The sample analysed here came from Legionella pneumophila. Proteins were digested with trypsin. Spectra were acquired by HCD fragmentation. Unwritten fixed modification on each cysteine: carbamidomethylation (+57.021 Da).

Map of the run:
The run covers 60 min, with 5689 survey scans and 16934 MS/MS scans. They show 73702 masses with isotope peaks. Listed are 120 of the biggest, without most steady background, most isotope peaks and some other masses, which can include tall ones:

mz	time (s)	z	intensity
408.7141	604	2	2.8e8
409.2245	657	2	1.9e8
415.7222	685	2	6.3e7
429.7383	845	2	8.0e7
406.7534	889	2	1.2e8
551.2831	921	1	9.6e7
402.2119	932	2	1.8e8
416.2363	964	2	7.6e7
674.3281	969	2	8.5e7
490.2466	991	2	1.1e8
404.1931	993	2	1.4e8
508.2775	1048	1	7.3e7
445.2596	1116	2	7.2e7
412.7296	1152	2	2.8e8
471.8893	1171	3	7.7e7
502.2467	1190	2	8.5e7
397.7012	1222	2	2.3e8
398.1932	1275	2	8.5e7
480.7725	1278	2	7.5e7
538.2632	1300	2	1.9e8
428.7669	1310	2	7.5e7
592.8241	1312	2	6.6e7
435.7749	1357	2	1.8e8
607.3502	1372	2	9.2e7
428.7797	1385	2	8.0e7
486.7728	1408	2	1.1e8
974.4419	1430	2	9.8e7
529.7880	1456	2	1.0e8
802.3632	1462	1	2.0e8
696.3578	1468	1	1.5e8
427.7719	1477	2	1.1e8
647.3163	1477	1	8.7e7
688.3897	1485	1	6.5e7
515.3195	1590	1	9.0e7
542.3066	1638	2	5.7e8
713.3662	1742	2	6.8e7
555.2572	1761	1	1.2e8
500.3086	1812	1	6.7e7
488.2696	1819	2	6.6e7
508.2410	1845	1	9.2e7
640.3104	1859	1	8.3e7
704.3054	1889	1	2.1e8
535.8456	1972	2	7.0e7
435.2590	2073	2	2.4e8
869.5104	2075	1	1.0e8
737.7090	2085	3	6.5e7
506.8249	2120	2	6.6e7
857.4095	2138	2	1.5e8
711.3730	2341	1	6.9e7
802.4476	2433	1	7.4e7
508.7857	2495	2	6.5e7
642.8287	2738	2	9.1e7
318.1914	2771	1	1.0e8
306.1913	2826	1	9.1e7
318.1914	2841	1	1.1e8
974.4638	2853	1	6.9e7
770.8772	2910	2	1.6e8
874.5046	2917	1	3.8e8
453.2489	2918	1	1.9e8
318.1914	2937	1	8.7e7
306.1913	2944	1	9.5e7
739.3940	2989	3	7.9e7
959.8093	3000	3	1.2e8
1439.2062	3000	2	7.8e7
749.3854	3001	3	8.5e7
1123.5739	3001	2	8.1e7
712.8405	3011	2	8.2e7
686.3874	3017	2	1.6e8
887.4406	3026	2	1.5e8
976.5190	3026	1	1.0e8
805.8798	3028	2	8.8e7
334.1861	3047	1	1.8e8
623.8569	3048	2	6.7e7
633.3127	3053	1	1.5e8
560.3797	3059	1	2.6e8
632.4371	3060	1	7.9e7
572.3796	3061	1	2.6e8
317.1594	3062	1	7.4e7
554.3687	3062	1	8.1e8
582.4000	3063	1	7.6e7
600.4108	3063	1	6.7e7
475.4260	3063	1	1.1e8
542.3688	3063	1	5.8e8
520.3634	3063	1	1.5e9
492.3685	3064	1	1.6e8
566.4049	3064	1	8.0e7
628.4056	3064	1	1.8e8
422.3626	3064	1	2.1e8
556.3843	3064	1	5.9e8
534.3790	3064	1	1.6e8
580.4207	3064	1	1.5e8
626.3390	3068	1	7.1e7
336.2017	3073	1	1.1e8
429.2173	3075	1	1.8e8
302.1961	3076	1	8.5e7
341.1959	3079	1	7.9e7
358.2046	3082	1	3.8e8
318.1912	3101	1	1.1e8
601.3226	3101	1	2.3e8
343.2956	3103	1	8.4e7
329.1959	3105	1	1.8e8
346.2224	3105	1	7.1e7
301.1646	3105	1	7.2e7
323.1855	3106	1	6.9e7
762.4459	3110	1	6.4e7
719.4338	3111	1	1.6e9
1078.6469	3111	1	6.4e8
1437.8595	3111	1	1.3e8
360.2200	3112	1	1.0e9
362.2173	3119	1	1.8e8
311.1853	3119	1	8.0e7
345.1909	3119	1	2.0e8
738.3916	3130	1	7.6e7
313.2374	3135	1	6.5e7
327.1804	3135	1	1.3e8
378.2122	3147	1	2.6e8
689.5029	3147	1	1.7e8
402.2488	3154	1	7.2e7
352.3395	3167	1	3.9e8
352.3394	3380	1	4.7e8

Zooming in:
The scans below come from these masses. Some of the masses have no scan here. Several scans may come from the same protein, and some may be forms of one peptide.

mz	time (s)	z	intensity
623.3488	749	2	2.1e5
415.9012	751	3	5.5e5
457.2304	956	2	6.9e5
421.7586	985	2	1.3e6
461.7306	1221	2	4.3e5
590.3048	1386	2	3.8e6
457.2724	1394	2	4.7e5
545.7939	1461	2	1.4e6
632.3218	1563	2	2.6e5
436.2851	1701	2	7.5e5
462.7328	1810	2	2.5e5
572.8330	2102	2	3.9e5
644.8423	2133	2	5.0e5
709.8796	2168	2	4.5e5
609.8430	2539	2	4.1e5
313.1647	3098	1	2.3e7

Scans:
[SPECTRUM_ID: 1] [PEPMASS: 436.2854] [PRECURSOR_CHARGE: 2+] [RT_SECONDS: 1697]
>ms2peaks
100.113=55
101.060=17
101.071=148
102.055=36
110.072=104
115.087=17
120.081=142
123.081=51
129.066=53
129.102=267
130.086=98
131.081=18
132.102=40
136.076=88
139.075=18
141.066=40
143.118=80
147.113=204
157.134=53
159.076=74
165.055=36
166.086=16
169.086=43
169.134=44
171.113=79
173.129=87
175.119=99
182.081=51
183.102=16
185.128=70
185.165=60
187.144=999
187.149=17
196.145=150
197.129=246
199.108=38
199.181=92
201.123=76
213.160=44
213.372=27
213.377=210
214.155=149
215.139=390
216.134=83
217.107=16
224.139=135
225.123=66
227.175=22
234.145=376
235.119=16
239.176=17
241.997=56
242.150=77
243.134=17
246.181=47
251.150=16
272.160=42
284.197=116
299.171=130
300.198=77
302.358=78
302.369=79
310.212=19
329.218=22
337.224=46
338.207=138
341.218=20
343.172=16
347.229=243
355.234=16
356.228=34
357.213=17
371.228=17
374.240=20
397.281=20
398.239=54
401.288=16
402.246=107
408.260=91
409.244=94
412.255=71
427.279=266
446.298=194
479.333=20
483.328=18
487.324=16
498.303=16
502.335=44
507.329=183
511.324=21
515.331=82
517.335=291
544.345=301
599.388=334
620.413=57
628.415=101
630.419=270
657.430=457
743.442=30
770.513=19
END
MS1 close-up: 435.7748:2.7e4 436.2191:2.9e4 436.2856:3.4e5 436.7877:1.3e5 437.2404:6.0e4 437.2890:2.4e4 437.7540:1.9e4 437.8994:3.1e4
Assignments:
147.113: y1
234.145: y2
347.229: y3
446.298: y4
517.335: y5
630.419: y6
242.150: b2
355.234: b3
129.102: y1-H2O
130.086: y1-NH3
216.134: y2-H2O
329.218: y3-H2O
215.139: y4-NH3^2
224.139: b2-H2O
225.123: b2-NH3
337.224: b3-H2O
338.207: b3-NH3
408.260: b4-H2O
409.244: b4-NH3
507.329: b5-H2O
620.413: b6-H2O
101.071: a1
214.155: a2
427.279: parent-H2O^2
284.197: int. LAV
371.228: int. AVIS
397.281: int. LLAV
Proposed peptides: {"QLLAVISK": "65%", "QLLAVLSK": "35%"}
Protein: Glycosyltransferase family 9 protein (JBK99_04310, A0AAN5Q2K9)

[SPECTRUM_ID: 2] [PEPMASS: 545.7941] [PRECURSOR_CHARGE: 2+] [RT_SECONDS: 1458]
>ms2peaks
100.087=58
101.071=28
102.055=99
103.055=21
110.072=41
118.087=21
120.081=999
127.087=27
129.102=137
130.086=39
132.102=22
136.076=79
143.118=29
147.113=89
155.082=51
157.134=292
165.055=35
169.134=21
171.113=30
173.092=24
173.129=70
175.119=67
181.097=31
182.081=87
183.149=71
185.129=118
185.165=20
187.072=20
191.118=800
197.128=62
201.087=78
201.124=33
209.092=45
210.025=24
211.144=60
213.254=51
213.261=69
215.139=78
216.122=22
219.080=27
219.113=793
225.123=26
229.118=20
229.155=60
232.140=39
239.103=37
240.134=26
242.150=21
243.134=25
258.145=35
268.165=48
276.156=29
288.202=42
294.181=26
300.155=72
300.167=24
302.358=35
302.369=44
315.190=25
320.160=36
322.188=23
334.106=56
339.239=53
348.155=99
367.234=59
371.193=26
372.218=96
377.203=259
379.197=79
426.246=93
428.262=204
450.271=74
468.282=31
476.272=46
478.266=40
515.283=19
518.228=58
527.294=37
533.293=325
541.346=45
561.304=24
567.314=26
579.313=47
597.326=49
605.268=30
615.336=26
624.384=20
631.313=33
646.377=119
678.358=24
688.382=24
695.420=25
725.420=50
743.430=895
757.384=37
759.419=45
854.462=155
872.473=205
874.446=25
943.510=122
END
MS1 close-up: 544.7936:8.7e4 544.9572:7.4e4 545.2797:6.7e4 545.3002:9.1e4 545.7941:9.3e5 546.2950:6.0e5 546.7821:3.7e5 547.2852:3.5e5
Assignments:
147.113: y1
276.156: y2
377.203: y3
476.272: y4
533.293: y5
646.377: y6
743.430: y7
372.218: y7^2
872.473: y8
943.510: y9
219.113: b2
348.155: b3
129.102: y1-H2O
130.086: y1-NH3
258.145: y2-H2O
515.283: y5-H2O
725.420: y7-H2O
854.462: y8-H2O
191.118: a2
320.160: a3
143.118: int. LG-CO
171.113: int. LG
173.092: int. AE-CO
173.129: int. VT-CO
183.149: int. PL-CO
201.087: int. AE
201.124: int. VT
211.144: int. PL
268.165: int. PLG
367.234: int. PLGV
468.282: int. PLGVT
597.326: int. PLGVTE
102.055: imm E
120.081: imm F
Proposed peptides: {"FAEPLGVTEK": "99%"}
Protein: Glycosyltransferase family 9 protein (JBK99_04310, A0AAN5Q2K9)

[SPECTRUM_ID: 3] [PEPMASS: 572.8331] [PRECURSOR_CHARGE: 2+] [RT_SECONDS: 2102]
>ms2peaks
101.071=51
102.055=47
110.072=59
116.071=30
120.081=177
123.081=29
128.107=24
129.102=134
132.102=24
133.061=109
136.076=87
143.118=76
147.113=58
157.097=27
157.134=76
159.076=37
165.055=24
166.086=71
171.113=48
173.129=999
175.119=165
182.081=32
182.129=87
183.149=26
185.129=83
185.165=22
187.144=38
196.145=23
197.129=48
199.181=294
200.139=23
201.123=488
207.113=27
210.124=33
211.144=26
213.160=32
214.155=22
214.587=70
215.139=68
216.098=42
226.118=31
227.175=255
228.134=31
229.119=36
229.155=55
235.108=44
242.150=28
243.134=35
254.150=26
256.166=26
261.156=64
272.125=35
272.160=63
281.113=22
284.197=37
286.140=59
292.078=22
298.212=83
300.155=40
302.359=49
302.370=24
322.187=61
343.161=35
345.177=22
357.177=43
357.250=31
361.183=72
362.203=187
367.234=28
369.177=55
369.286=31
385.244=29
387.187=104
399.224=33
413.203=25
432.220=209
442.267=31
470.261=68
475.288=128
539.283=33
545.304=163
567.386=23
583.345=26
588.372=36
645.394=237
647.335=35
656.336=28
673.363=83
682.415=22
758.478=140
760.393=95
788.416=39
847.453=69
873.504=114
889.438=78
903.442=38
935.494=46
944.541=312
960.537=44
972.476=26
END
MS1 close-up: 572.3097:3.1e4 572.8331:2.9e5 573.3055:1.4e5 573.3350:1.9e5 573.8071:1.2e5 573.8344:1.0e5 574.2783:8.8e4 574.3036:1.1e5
Assignments:
147.113: y1
261.156: y2
362.203: y3
475.288: y4
588.372: y5
645.394: y6
758.478: y7
873.504: y8
944.541: y9
201.123: b2
272.160: b3
387.187: b4
129.102: y1-H2O
345.177: y3-NH3
254.150: b3-H2O
369.177: b4-H2O
539.283: b6-H2O
173.129: a2
284.197: int. LGI
286.140: int. DLG
300.155: int. LAD
357.177: int. ADLG
385.244: int. GIIT
399.224: int. DLGI
442.267: int. IITN
Proposed peptides: {"SLADLGIITNK": "99%"}
Protein: Flagellar hook-associated protein 2 (C3928_06700, A0A2S6EZ54)

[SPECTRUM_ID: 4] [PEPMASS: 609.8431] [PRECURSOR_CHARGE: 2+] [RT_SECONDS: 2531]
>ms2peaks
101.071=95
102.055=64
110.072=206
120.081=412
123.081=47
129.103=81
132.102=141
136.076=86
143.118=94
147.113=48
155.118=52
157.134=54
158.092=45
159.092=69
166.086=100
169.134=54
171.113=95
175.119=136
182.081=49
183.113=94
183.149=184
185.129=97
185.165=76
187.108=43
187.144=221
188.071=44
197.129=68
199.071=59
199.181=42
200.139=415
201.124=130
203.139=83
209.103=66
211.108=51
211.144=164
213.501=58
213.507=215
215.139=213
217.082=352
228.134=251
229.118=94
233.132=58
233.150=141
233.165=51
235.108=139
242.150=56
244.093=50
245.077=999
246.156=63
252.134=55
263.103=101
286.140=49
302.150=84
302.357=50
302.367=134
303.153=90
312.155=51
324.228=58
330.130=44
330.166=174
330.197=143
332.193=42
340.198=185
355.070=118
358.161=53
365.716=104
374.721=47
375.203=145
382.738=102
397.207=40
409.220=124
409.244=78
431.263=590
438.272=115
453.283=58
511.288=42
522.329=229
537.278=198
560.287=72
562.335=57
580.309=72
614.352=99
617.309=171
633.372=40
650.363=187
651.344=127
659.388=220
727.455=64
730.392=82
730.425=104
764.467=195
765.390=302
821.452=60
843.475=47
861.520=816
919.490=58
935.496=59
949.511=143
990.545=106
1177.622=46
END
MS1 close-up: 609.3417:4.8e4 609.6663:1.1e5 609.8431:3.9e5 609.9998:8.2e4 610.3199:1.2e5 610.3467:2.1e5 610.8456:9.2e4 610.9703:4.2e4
Assignments:
147.113: y1
332.193: y4
560.287: y6
617.309: y7
730.392: y8
843.475: y9
990.545: y10
228.134: b2
375.203: b3
129.103: y1-H2O
187.108: y2-NH3
211.108: b2-NH3
200.139: a2
120.081: imm F
Proposed peptides: {"NIFLIGPMGAGK via the M+1 peak": "90%"}
Protein: Shikimate kinase (aroK, Q5ZX01)

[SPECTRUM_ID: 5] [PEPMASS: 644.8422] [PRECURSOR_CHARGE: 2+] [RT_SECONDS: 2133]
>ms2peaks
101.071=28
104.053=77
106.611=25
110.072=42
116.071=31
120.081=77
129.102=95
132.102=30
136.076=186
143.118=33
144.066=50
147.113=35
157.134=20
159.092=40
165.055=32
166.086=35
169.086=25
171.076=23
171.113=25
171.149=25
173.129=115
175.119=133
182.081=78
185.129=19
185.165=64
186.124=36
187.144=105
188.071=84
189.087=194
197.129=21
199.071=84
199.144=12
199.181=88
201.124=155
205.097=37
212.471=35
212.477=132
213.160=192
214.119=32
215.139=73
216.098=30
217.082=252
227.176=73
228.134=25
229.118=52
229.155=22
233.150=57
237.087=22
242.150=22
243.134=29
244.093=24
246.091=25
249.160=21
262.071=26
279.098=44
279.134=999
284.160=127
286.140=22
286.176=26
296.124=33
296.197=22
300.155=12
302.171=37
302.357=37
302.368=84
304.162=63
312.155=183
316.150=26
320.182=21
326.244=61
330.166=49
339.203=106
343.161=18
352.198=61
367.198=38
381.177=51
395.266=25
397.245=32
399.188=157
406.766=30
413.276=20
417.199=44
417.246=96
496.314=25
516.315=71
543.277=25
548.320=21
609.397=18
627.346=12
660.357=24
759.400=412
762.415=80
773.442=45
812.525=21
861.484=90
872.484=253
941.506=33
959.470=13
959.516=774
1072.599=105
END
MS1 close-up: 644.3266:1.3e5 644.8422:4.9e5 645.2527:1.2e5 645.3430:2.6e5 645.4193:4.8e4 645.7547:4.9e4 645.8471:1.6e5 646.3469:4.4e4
Assignments:
175.119: y1
304.162: y2
417.246: y3
516.315: y4
759.400: y6
872.484: y7
959.516: y8
1072.599: y9
217.082: b2
330.166: b3
417.199: b4
627.346: y5-NH3
941.506: y8-H2O
199.071: b2-H2O
312.155: b3-H2O
399.188: b4-H2O
189.087: a2
302.171: a3
316.150: int. SLD
343.161: int. DQV
101.071: imm Q
Proposed peptides: {"DTISLDQVIER": "99%"}
Protein: Malonyl CoA-acyl carrier protein transacylase (fabD, A0A378K8I7)

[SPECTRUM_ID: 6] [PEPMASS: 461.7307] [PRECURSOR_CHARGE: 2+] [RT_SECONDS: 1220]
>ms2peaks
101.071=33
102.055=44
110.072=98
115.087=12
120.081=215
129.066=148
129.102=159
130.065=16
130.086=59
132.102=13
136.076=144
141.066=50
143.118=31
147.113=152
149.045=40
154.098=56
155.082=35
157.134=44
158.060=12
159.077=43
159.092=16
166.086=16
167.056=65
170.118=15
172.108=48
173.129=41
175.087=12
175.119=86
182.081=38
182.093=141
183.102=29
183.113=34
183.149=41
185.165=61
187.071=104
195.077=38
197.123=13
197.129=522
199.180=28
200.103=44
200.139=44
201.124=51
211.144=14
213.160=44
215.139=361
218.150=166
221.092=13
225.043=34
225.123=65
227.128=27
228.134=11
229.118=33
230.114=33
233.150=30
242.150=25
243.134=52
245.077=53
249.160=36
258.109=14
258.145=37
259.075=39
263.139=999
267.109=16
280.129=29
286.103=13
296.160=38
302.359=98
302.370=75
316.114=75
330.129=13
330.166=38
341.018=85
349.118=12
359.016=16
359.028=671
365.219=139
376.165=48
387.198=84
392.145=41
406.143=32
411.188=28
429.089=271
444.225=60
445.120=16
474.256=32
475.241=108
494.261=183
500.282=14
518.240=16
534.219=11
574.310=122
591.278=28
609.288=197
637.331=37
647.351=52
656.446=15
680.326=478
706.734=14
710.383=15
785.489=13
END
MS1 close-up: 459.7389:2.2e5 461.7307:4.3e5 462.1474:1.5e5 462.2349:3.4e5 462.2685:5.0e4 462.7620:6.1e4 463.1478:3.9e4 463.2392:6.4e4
Assignments:
147.113: y1
218.150: y2
365.219: y3
494.261: y4
609.288: y5
680.326: y6
243.134: b2
129.102: y1-H2O
130.086: y1-NH3
200.139: y2-H2O
201.124: y2-NH3
591.278: y5-H2O
225.123: b2-H2O
296.160: b3-H2O
411.188: b4-H2O
102.055: a1
215.139: a2
316.114: int. ADE
392.145: int. DEF
120.081: imm F
Proposed peptides: {"EIADEFAK": "99%"}
Protein: Pantothenate synthetase (panC, Q5ZS57)

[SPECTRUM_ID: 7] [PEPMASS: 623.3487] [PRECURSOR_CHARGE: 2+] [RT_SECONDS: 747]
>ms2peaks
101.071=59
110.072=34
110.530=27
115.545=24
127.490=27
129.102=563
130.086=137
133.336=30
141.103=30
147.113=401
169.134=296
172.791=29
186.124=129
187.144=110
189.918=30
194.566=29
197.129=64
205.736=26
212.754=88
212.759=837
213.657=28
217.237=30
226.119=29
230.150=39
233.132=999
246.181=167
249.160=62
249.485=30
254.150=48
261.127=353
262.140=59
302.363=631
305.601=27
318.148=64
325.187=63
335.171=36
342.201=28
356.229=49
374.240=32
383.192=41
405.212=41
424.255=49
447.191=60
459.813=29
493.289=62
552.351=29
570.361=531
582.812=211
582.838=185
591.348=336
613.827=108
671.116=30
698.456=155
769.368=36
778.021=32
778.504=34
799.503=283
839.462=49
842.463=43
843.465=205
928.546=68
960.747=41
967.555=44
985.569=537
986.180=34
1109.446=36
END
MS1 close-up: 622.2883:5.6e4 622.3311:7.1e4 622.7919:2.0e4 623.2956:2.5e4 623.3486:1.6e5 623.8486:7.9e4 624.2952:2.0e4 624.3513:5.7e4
Assignments:
147.113: y1
246.181: y2
374.240: y3
570.361: y5
698.456: y6
799.503: y7
928.546: y8
985.569: y9
493.289: y9^2
261.127: b2
318.148: b3
447.191: b4
129.102: y1-H2O
130.086: y1-NH3
356.229: y3-H2O
967.555: y9-H2O
197.129: b2-CH4SO
254.150: b3-CH4SO
383.192: b4-CH4SO
233.132: a2
591.348: parent-CH4SO^2
230.150: int. TK
325.187: int. PVQ
424.255: int. PVQV
101.071: imm Q
Proposed peptides: {"M[+15.9949]LGETKPVQVK": "99%"}
Protein: Iron-sulfur cluster carrier protein (apbC, A0A2S6F6H7)

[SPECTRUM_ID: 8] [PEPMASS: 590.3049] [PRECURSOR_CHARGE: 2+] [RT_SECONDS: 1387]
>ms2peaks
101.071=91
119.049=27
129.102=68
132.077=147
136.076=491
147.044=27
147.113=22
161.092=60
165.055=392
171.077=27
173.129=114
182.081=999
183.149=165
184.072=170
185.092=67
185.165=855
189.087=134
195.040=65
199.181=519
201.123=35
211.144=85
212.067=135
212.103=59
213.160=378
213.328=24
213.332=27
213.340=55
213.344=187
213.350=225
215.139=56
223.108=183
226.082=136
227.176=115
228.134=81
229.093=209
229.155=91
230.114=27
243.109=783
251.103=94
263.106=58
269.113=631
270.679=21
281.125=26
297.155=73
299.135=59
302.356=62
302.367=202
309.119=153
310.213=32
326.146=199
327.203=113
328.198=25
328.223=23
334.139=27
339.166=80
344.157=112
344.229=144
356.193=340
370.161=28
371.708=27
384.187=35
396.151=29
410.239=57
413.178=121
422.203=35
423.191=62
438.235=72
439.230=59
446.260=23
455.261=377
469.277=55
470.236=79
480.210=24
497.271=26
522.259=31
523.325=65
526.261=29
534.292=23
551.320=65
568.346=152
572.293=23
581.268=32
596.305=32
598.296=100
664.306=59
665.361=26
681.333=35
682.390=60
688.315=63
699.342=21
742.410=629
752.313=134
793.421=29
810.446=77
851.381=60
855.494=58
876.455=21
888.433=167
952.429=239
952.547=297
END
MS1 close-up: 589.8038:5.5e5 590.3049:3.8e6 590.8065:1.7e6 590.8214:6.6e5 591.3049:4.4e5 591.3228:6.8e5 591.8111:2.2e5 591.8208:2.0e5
Assignments:
147.113: y1
423.191: y3
522.259: y4
752.313: y6
851.381: y7
952.429: y8
227.176: b2
328.223: b3
129.102: y1-H2O
688.315: y6-CH4SO
888.433: y8-CH4SO
310.213: b3-H2O
199.181: a2
Proposed peptides: {"LITVDDVM[+15.9949]EK via the M+1 peak": "70%", "none of these": "30%"}
Protein: Glycosyltransferase family 9 protein (JBK99_04310, A0AAN5Q2K9), if the peptide is right

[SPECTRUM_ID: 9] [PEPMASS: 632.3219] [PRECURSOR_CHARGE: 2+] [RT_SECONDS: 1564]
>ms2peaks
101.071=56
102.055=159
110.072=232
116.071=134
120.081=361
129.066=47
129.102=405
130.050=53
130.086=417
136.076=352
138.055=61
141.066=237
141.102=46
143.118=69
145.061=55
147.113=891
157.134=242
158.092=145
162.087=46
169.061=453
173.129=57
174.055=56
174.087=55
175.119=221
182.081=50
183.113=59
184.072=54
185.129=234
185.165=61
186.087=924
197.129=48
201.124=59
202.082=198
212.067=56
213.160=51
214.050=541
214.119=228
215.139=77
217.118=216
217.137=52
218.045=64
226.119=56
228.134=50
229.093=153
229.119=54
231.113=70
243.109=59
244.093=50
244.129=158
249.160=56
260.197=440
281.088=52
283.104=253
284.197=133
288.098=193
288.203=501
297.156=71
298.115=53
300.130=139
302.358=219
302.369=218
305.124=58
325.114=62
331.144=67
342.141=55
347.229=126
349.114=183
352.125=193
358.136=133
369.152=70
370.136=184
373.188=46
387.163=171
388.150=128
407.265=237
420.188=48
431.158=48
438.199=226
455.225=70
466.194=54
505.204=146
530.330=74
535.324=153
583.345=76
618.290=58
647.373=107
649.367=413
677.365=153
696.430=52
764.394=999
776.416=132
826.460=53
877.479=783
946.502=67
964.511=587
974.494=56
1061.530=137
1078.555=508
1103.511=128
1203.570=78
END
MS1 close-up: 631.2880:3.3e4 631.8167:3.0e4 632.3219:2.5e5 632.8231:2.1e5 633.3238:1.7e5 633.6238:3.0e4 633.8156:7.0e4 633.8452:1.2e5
Assignments:
147.113: y1
260.197: y2
407.265: y3
535.324: y4
649.367: y5
764.394: y6
877.479: y7
964.511: y8
1078.555: y9
186.087: b2
300.130: b3
387.163: b4
129.102: y1-H2O
130.086: y1-NH3
946.502: y8-H2O
1061.530: y9-NH3
169.061: b2-NH3
283.104: b3-NH3
369.152: b4-H2O
370.136: b4-NH3
158.092: a2
173.129: int. SL-CO
174.087: int. NS-CO
183.113: int. SL-H2O
184.072: int. NS-H2O
201.124: int. SL
202.082: int. NS
229.093: int. NN
229.119: int. LD
243.109: int. NQ
358.136: int. DNQ
505.204: int. DNQF
101.071: imm Q
120.081: imm F
Proposed peptides: {"ANNSLDNQFLK": "99%"}
Protein: RNA polymerase sigma-54 factor (I8Y58_002602, A0AAN5R630)

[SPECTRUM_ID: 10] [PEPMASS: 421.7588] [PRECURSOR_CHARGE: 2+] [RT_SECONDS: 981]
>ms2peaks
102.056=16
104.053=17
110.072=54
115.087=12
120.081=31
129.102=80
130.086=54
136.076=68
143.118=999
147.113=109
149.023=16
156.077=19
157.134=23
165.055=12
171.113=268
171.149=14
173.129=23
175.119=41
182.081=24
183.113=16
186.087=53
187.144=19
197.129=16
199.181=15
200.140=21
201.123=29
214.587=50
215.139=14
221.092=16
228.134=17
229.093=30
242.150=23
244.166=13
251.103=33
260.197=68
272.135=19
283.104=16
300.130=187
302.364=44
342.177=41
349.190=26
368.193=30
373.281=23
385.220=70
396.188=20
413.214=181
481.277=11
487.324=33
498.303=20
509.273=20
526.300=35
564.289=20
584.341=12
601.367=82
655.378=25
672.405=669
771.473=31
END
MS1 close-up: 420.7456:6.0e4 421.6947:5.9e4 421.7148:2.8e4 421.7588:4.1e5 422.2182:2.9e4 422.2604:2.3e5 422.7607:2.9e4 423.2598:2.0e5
Assignments:
147.113: y1
260.197: y2
373.281: y3
487.324: y4
244.166: y4^2
601.367: y5
672.405: y6
771.473: y7
171.113: b2
242.150: b3
129.102: y1-H2O
130.086: y1-NH3
584.341: y5-NH3
655.378: y6-NH3
143.118: a2
186.087: int. AN
200.140: int. NI-CO
228.134: int. NI
229.093: int. NN
300.130: int. ANN
342.177: int. NNI
413.214: int. ANNI
Proposed peptides: {"AVANNIIK": "99%"}
Protein: Shikimate kinase (aroK, Q5ZX01)

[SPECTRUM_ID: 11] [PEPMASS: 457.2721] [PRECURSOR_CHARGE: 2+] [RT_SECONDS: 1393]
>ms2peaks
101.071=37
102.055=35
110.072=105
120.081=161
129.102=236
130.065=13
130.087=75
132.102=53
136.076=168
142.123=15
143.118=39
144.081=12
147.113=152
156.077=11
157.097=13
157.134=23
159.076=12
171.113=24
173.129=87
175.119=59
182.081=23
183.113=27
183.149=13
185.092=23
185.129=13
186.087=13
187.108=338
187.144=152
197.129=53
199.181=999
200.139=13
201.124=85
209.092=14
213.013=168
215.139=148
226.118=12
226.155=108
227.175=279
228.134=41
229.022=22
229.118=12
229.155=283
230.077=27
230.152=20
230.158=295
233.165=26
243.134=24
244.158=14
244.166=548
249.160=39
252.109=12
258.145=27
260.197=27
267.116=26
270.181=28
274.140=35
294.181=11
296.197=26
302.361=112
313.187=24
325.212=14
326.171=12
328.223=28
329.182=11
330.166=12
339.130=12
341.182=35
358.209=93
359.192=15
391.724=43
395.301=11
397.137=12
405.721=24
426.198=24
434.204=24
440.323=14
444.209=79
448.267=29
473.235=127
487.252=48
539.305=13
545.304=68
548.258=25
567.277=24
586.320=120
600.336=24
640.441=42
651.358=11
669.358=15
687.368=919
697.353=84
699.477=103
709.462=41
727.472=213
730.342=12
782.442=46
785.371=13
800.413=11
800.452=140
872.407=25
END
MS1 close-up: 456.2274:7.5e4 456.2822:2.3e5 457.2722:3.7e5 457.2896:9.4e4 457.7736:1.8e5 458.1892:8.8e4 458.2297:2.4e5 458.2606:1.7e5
Assignments:
147.113: y1
244.166: y2
358.209: y3
473.235: y4
586.320: y5
687.368: y6
800.452: y7
227.175: b2
328.223: b3
129.102: y1-H2O
130.087: y1-NH3
226.155: y2-H2O
341.182: y3-NH3
669.358: y6-H2O
782.442: y7-H2O
391.724: y7-H2O^2
199.181: a2
448.267: parent-H2O^2
187.144: int. LT-CO
197.129: int. LT-H2O
201.124: int. LD-CO
215.139: int. LT
229.118: int. LD
230.077: int. DN
330.166: int. TLD
444.209: int. TLDN
Proposed peptides: {"LLTLDNPK": "95%"}
Protein: Lipid-A-disaccharide synthase 1 (lpxB1, Q5ZVR9)

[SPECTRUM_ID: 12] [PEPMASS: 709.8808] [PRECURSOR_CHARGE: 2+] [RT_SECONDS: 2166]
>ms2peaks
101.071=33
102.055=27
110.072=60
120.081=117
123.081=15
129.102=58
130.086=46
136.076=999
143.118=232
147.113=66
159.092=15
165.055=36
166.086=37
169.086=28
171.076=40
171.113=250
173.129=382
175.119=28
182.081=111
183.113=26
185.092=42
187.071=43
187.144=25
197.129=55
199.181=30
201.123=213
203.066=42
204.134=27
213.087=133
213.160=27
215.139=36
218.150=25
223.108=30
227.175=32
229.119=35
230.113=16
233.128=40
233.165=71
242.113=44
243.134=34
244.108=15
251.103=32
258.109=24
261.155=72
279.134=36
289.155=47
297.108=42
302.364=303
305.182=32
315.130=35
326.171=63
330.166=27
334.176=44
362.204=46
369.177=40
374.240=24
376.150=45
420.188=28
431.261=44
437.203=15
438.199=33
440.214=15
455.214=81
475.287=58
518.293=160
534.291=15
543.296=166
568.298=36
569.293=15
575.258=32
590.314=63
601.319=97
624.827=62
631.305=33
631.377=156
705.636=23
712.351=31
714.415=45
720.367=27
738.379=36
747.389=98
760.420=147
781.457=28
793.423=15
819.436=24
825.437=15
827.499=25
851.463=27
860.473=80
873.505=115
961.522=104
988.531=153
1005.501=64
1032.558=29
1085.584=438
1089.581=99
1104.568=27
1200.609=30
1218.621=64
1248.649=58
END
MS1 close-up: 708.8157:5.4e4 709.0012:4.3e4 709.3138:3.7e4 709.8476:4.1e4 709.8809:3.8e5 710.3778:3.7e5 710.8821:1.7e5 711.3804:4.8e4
Assignments:
147.113: y1
204.134: y2
261.155: y3
374.240: y4
431.261: y5
518.293: y6
631.377: y7
760.420: y8
873.505: y9
988.531: y10
1085.584: y11
543.296: y11^2
1248.649: y12
624.827: y12^2
171.113: b2
334.176: b3
129.102: y1-H2O
130.086: y1-NH3
534.291: y11-H2O^2
143.118: a2
173.129: int. IS-CO
183.113: int. IS-H2O
185.092: int. PD-CO
201.123: int. IS
213.087: int. PD
215.139: int. LE-CO
229.119: int. DL
243.134: int. LE
326.171: int. PDL
330.166: int. EIS
376.150: int. YPD
455.214: int. PDLE
568.298: int. PDLEI
102.055: imm E
136.076: imm Y
Proposed peptides: {"AVYPDLEISGIGGK": "99%"}
Protein: Lipid-A-disaccharide synthase 1 (lpxB1, Q5ZVR9)

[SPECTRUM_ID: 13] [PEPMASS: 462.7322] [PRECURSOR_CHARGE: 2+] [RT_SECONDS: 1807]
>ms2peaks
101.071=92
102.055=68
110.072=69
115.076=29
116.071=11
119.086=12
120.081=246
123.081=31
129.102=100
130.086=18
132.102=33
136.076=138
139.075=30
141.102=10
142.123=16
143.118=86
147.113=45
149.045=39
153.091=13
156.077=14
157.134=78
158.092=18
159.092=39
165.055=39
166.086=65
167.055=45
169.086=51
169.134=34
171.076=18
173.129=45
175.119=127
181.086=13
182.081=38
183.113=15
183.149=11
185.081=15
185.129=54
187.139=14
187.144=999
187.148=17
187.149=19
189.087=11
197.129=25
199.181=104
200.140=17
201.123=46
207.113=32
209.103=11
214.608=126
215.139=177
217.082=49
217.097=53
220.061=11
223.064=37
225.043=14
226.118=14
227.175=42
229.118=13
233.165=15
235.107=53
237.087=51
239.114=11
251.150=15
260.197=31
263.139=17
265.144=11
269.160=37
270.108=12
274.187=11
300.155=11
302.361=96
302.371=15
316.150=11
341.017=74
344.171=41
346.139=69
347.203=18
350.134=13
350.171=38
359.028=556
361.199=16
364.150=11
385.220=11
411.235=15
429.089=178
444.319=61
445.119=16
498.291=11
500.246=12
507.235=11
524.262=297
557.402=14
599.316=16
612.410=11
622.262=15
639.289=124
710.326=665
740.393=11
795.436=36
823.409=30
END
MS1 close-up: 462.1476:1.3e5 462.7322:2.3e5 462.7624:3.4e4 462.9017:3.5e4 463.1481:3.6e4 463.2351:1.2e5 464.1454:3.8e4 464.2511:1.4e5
Assignments:
175.119: y1
361.199: y2
524.262: y3
639.289: y4
710.326: y5
823.409: y6
215.139: b2
158.092: y1-NH3
344.171: y2-NH3
507.235: y3-NH3
622.262: y4-NH3
197.129: b2-H2O
187.144: a2
157.134: int. LA-CO
185.129: int. LA
300.155: int. LAD
350.134: int. ADY
136.076: imm Y
159.092: imm W
Proposed peptides: {"TLADYWR": "99%"}
Protein: Glycosyltransferase family 9 protein (JBK99_04310, A0AAN5Q2K9)

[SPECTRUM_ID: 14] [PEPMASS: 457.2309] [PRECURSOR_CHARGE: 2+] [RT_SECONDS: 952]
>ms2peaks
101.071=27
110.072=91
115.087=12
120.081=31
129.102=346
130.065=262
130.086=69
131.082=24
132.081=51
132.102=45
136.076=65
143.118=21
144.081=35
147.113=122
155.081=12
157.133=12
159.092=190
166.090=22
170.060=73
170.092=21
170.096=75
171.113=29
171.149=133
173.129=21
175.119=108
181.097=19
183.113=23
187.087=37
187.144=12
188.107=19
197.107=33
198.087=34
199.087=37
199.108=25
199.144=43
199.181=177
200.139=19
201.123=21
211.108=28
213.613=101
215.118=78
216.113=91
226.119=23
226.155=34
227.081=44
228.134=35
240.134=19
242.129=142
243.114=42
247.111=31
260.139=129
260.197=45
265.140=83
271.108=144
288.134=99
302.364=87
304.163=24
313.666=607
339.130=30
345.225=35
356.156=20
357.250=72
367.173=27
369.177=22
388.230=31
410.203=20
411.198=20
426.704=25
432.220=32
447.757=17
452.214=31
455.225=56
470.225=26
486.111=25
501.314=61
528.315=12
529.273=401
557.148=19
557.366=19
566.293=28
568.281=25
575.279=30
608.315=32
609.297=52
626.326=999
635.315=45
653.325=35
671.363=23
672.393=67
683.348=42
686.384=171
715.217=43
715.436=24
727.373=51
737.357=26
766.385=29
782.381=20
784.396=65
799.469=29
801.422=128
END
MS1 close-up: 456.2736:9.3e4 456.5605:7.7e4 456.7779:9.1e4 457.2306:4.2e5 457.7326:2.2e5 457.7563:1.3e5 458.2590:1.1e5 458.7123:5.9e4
Assignments:
175.119: y1
304.163: y2
432.220: y3
529.273: y4
265.140: y4^2
626.326: y5
313.666: y5^2
727.373: y6
288.134: b2
608.315: y5-H2O
609.297: y5-NH3
367.173: b3-H2O
260.139: a2
452.214: int. PPQE
101.071: imm Q
159.092: imm W
Proposed peptides: {"WTPPQER": "99%"}
Protein: Multidrug effflux MFS transporter (JBK99_03330, A0AAN5Q291)

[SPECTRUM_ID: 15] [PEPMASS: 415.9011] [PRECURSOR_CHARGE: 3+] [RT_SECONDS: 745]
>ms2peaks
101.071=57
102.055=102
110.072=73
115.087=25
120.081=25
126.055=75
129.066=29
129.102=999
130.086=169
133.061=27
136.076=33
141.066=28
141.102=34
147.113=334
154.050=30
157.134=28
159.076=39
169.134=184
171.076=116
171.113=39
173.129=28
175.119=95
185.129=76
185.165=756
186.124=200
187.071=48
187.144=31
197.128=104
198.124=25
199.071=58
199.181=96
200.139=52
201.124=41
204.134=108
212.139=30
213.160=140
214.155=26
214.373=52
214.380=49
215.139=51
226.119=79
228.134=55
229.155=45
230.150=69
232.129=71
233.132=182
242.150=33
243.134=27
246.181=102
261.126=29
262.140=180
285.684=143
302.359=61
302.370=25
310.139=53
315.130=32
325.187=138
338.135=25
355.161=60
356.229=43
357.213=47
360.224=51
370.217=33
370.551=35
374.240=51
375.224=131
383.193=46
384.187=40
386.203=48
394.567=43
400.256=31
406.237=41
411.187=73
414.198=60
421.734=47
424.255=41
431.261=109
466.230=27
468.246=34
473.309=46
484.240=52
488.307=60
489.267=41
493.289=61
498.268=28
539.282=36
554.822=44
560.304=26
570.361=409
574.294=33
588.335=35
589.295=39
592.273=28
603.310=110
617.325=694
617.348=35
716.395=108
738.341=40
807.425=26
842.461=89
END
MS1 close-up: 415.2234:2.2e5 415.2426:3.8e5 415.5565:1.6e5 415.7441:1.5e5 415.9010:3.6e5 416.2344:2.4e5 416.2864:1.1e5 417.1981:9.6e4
The same neutral mass as scan 7, in a different charge state and at about the same time. Recurring here: scan 7's b2, y1, y2, y3, y5 and y9^2.
Assignments:
147.113: y1
246.181: y2
374.240: y3
473.309: y4
570.361: y5
285.684: y5^2
400.256: y7^2
493.289: y9^2
261.126: b2
129.102: y1-H2O
130.086: y1-NH3
229.155: y2-NH3
356.229: y3-H2O
357.213: y3-NH3
197.128: b2-CH4SO
383.193: b4-CH4SO
484.240: b5-CH4SO
233.132: a2
394.567: parent-CH4SO^3
101.071: imm Q
102.055: imm E
Proposed peptides: {"M[+15.9949]LGETKPVQVK": "99%"}
Protein: Iron-sulfur cluster carrier protein (apbC, A0A2S6F6H7)

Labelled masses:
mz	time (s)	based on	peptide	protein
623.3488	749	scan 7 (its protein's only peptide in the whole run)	M[+15.9949]LGETKPVQVK	apbC (rests on one peptide)
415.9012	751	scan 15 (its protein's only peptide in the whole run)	M[+15.9949]LGETKPVQVK	apbC (rests on one peptide)
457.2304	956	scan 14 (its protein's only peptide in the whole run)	WTPPQER	Multidrug effflux MFS transporter (A0AAN5Q291) (rests on one peptide)
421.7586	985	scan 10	AVANNIIK	aroK
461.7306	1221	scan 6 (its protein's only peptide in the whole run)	EIADEFAK	panC (rests on one peptide)
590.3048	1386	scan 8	LITVDDVM[+15.9949]EK via the M+1 peak (uncertain)	Glycosyltransferase family 9 protein (A0AAN5Q2K9), if the peptide is right
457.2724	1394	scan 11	LLTLDNPK	lpxB1
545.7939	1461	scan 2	FAEPLGVTEK	Glycosyltransferase family 9 protein (A0AAN5Q2K9)
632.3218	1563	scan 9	ANNSLDNQFLK	RNA polymerase sigma-54 factor (A0AAN5R630)
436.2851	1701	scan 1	QLLAVISK (I or L uncertain)	Glycosyltransferase family 9 protein (A0AAN5Q2K9)
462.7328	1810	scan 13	TLADYWR	Glycosyltransferase family 9 protein (A0AAN5Q2K9)
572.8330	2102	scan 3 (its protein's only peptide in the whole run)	SLADLGIITNK	Flagellar hook-associated protein 2 (A0A2S6EZ54) (rests on one peptide)
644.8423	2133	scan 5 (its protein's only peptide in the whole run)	DTISLDQVIER	fabD (rests on one peptide)
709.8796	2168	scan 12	AVYPDLEISGIGGK	lpxB1
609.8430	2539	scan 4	NIFLIGPMGAGK via the M+1 peak	aroK
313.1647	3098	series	probably an ethoxylated polymer, one of a series 44.026 Da apart in neutral mass	-

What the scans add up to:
- Scans 1, 2 and 13: 3 peptides of Glycosyltransferase family 9 protein (JBK99_04310, A0AAN5Q2K9). These scans cover residues 71-77, 145-154 and 249-256 of its 353 residues. Scan 8 may belong here too.
- Scans 4 and 10: 2 peptides of Shikimate kinase (aroK, Q5ZX01). These scans cover residues 8-19 and 162-169 of its 175 residues.
- Scans 11 and 12: 2 peptides of Lipid-A-disaccharide synthase 1 (lpxB1, Q5ZVR9). These scans cover residues 29-42 and 217-224 of its 384 residues.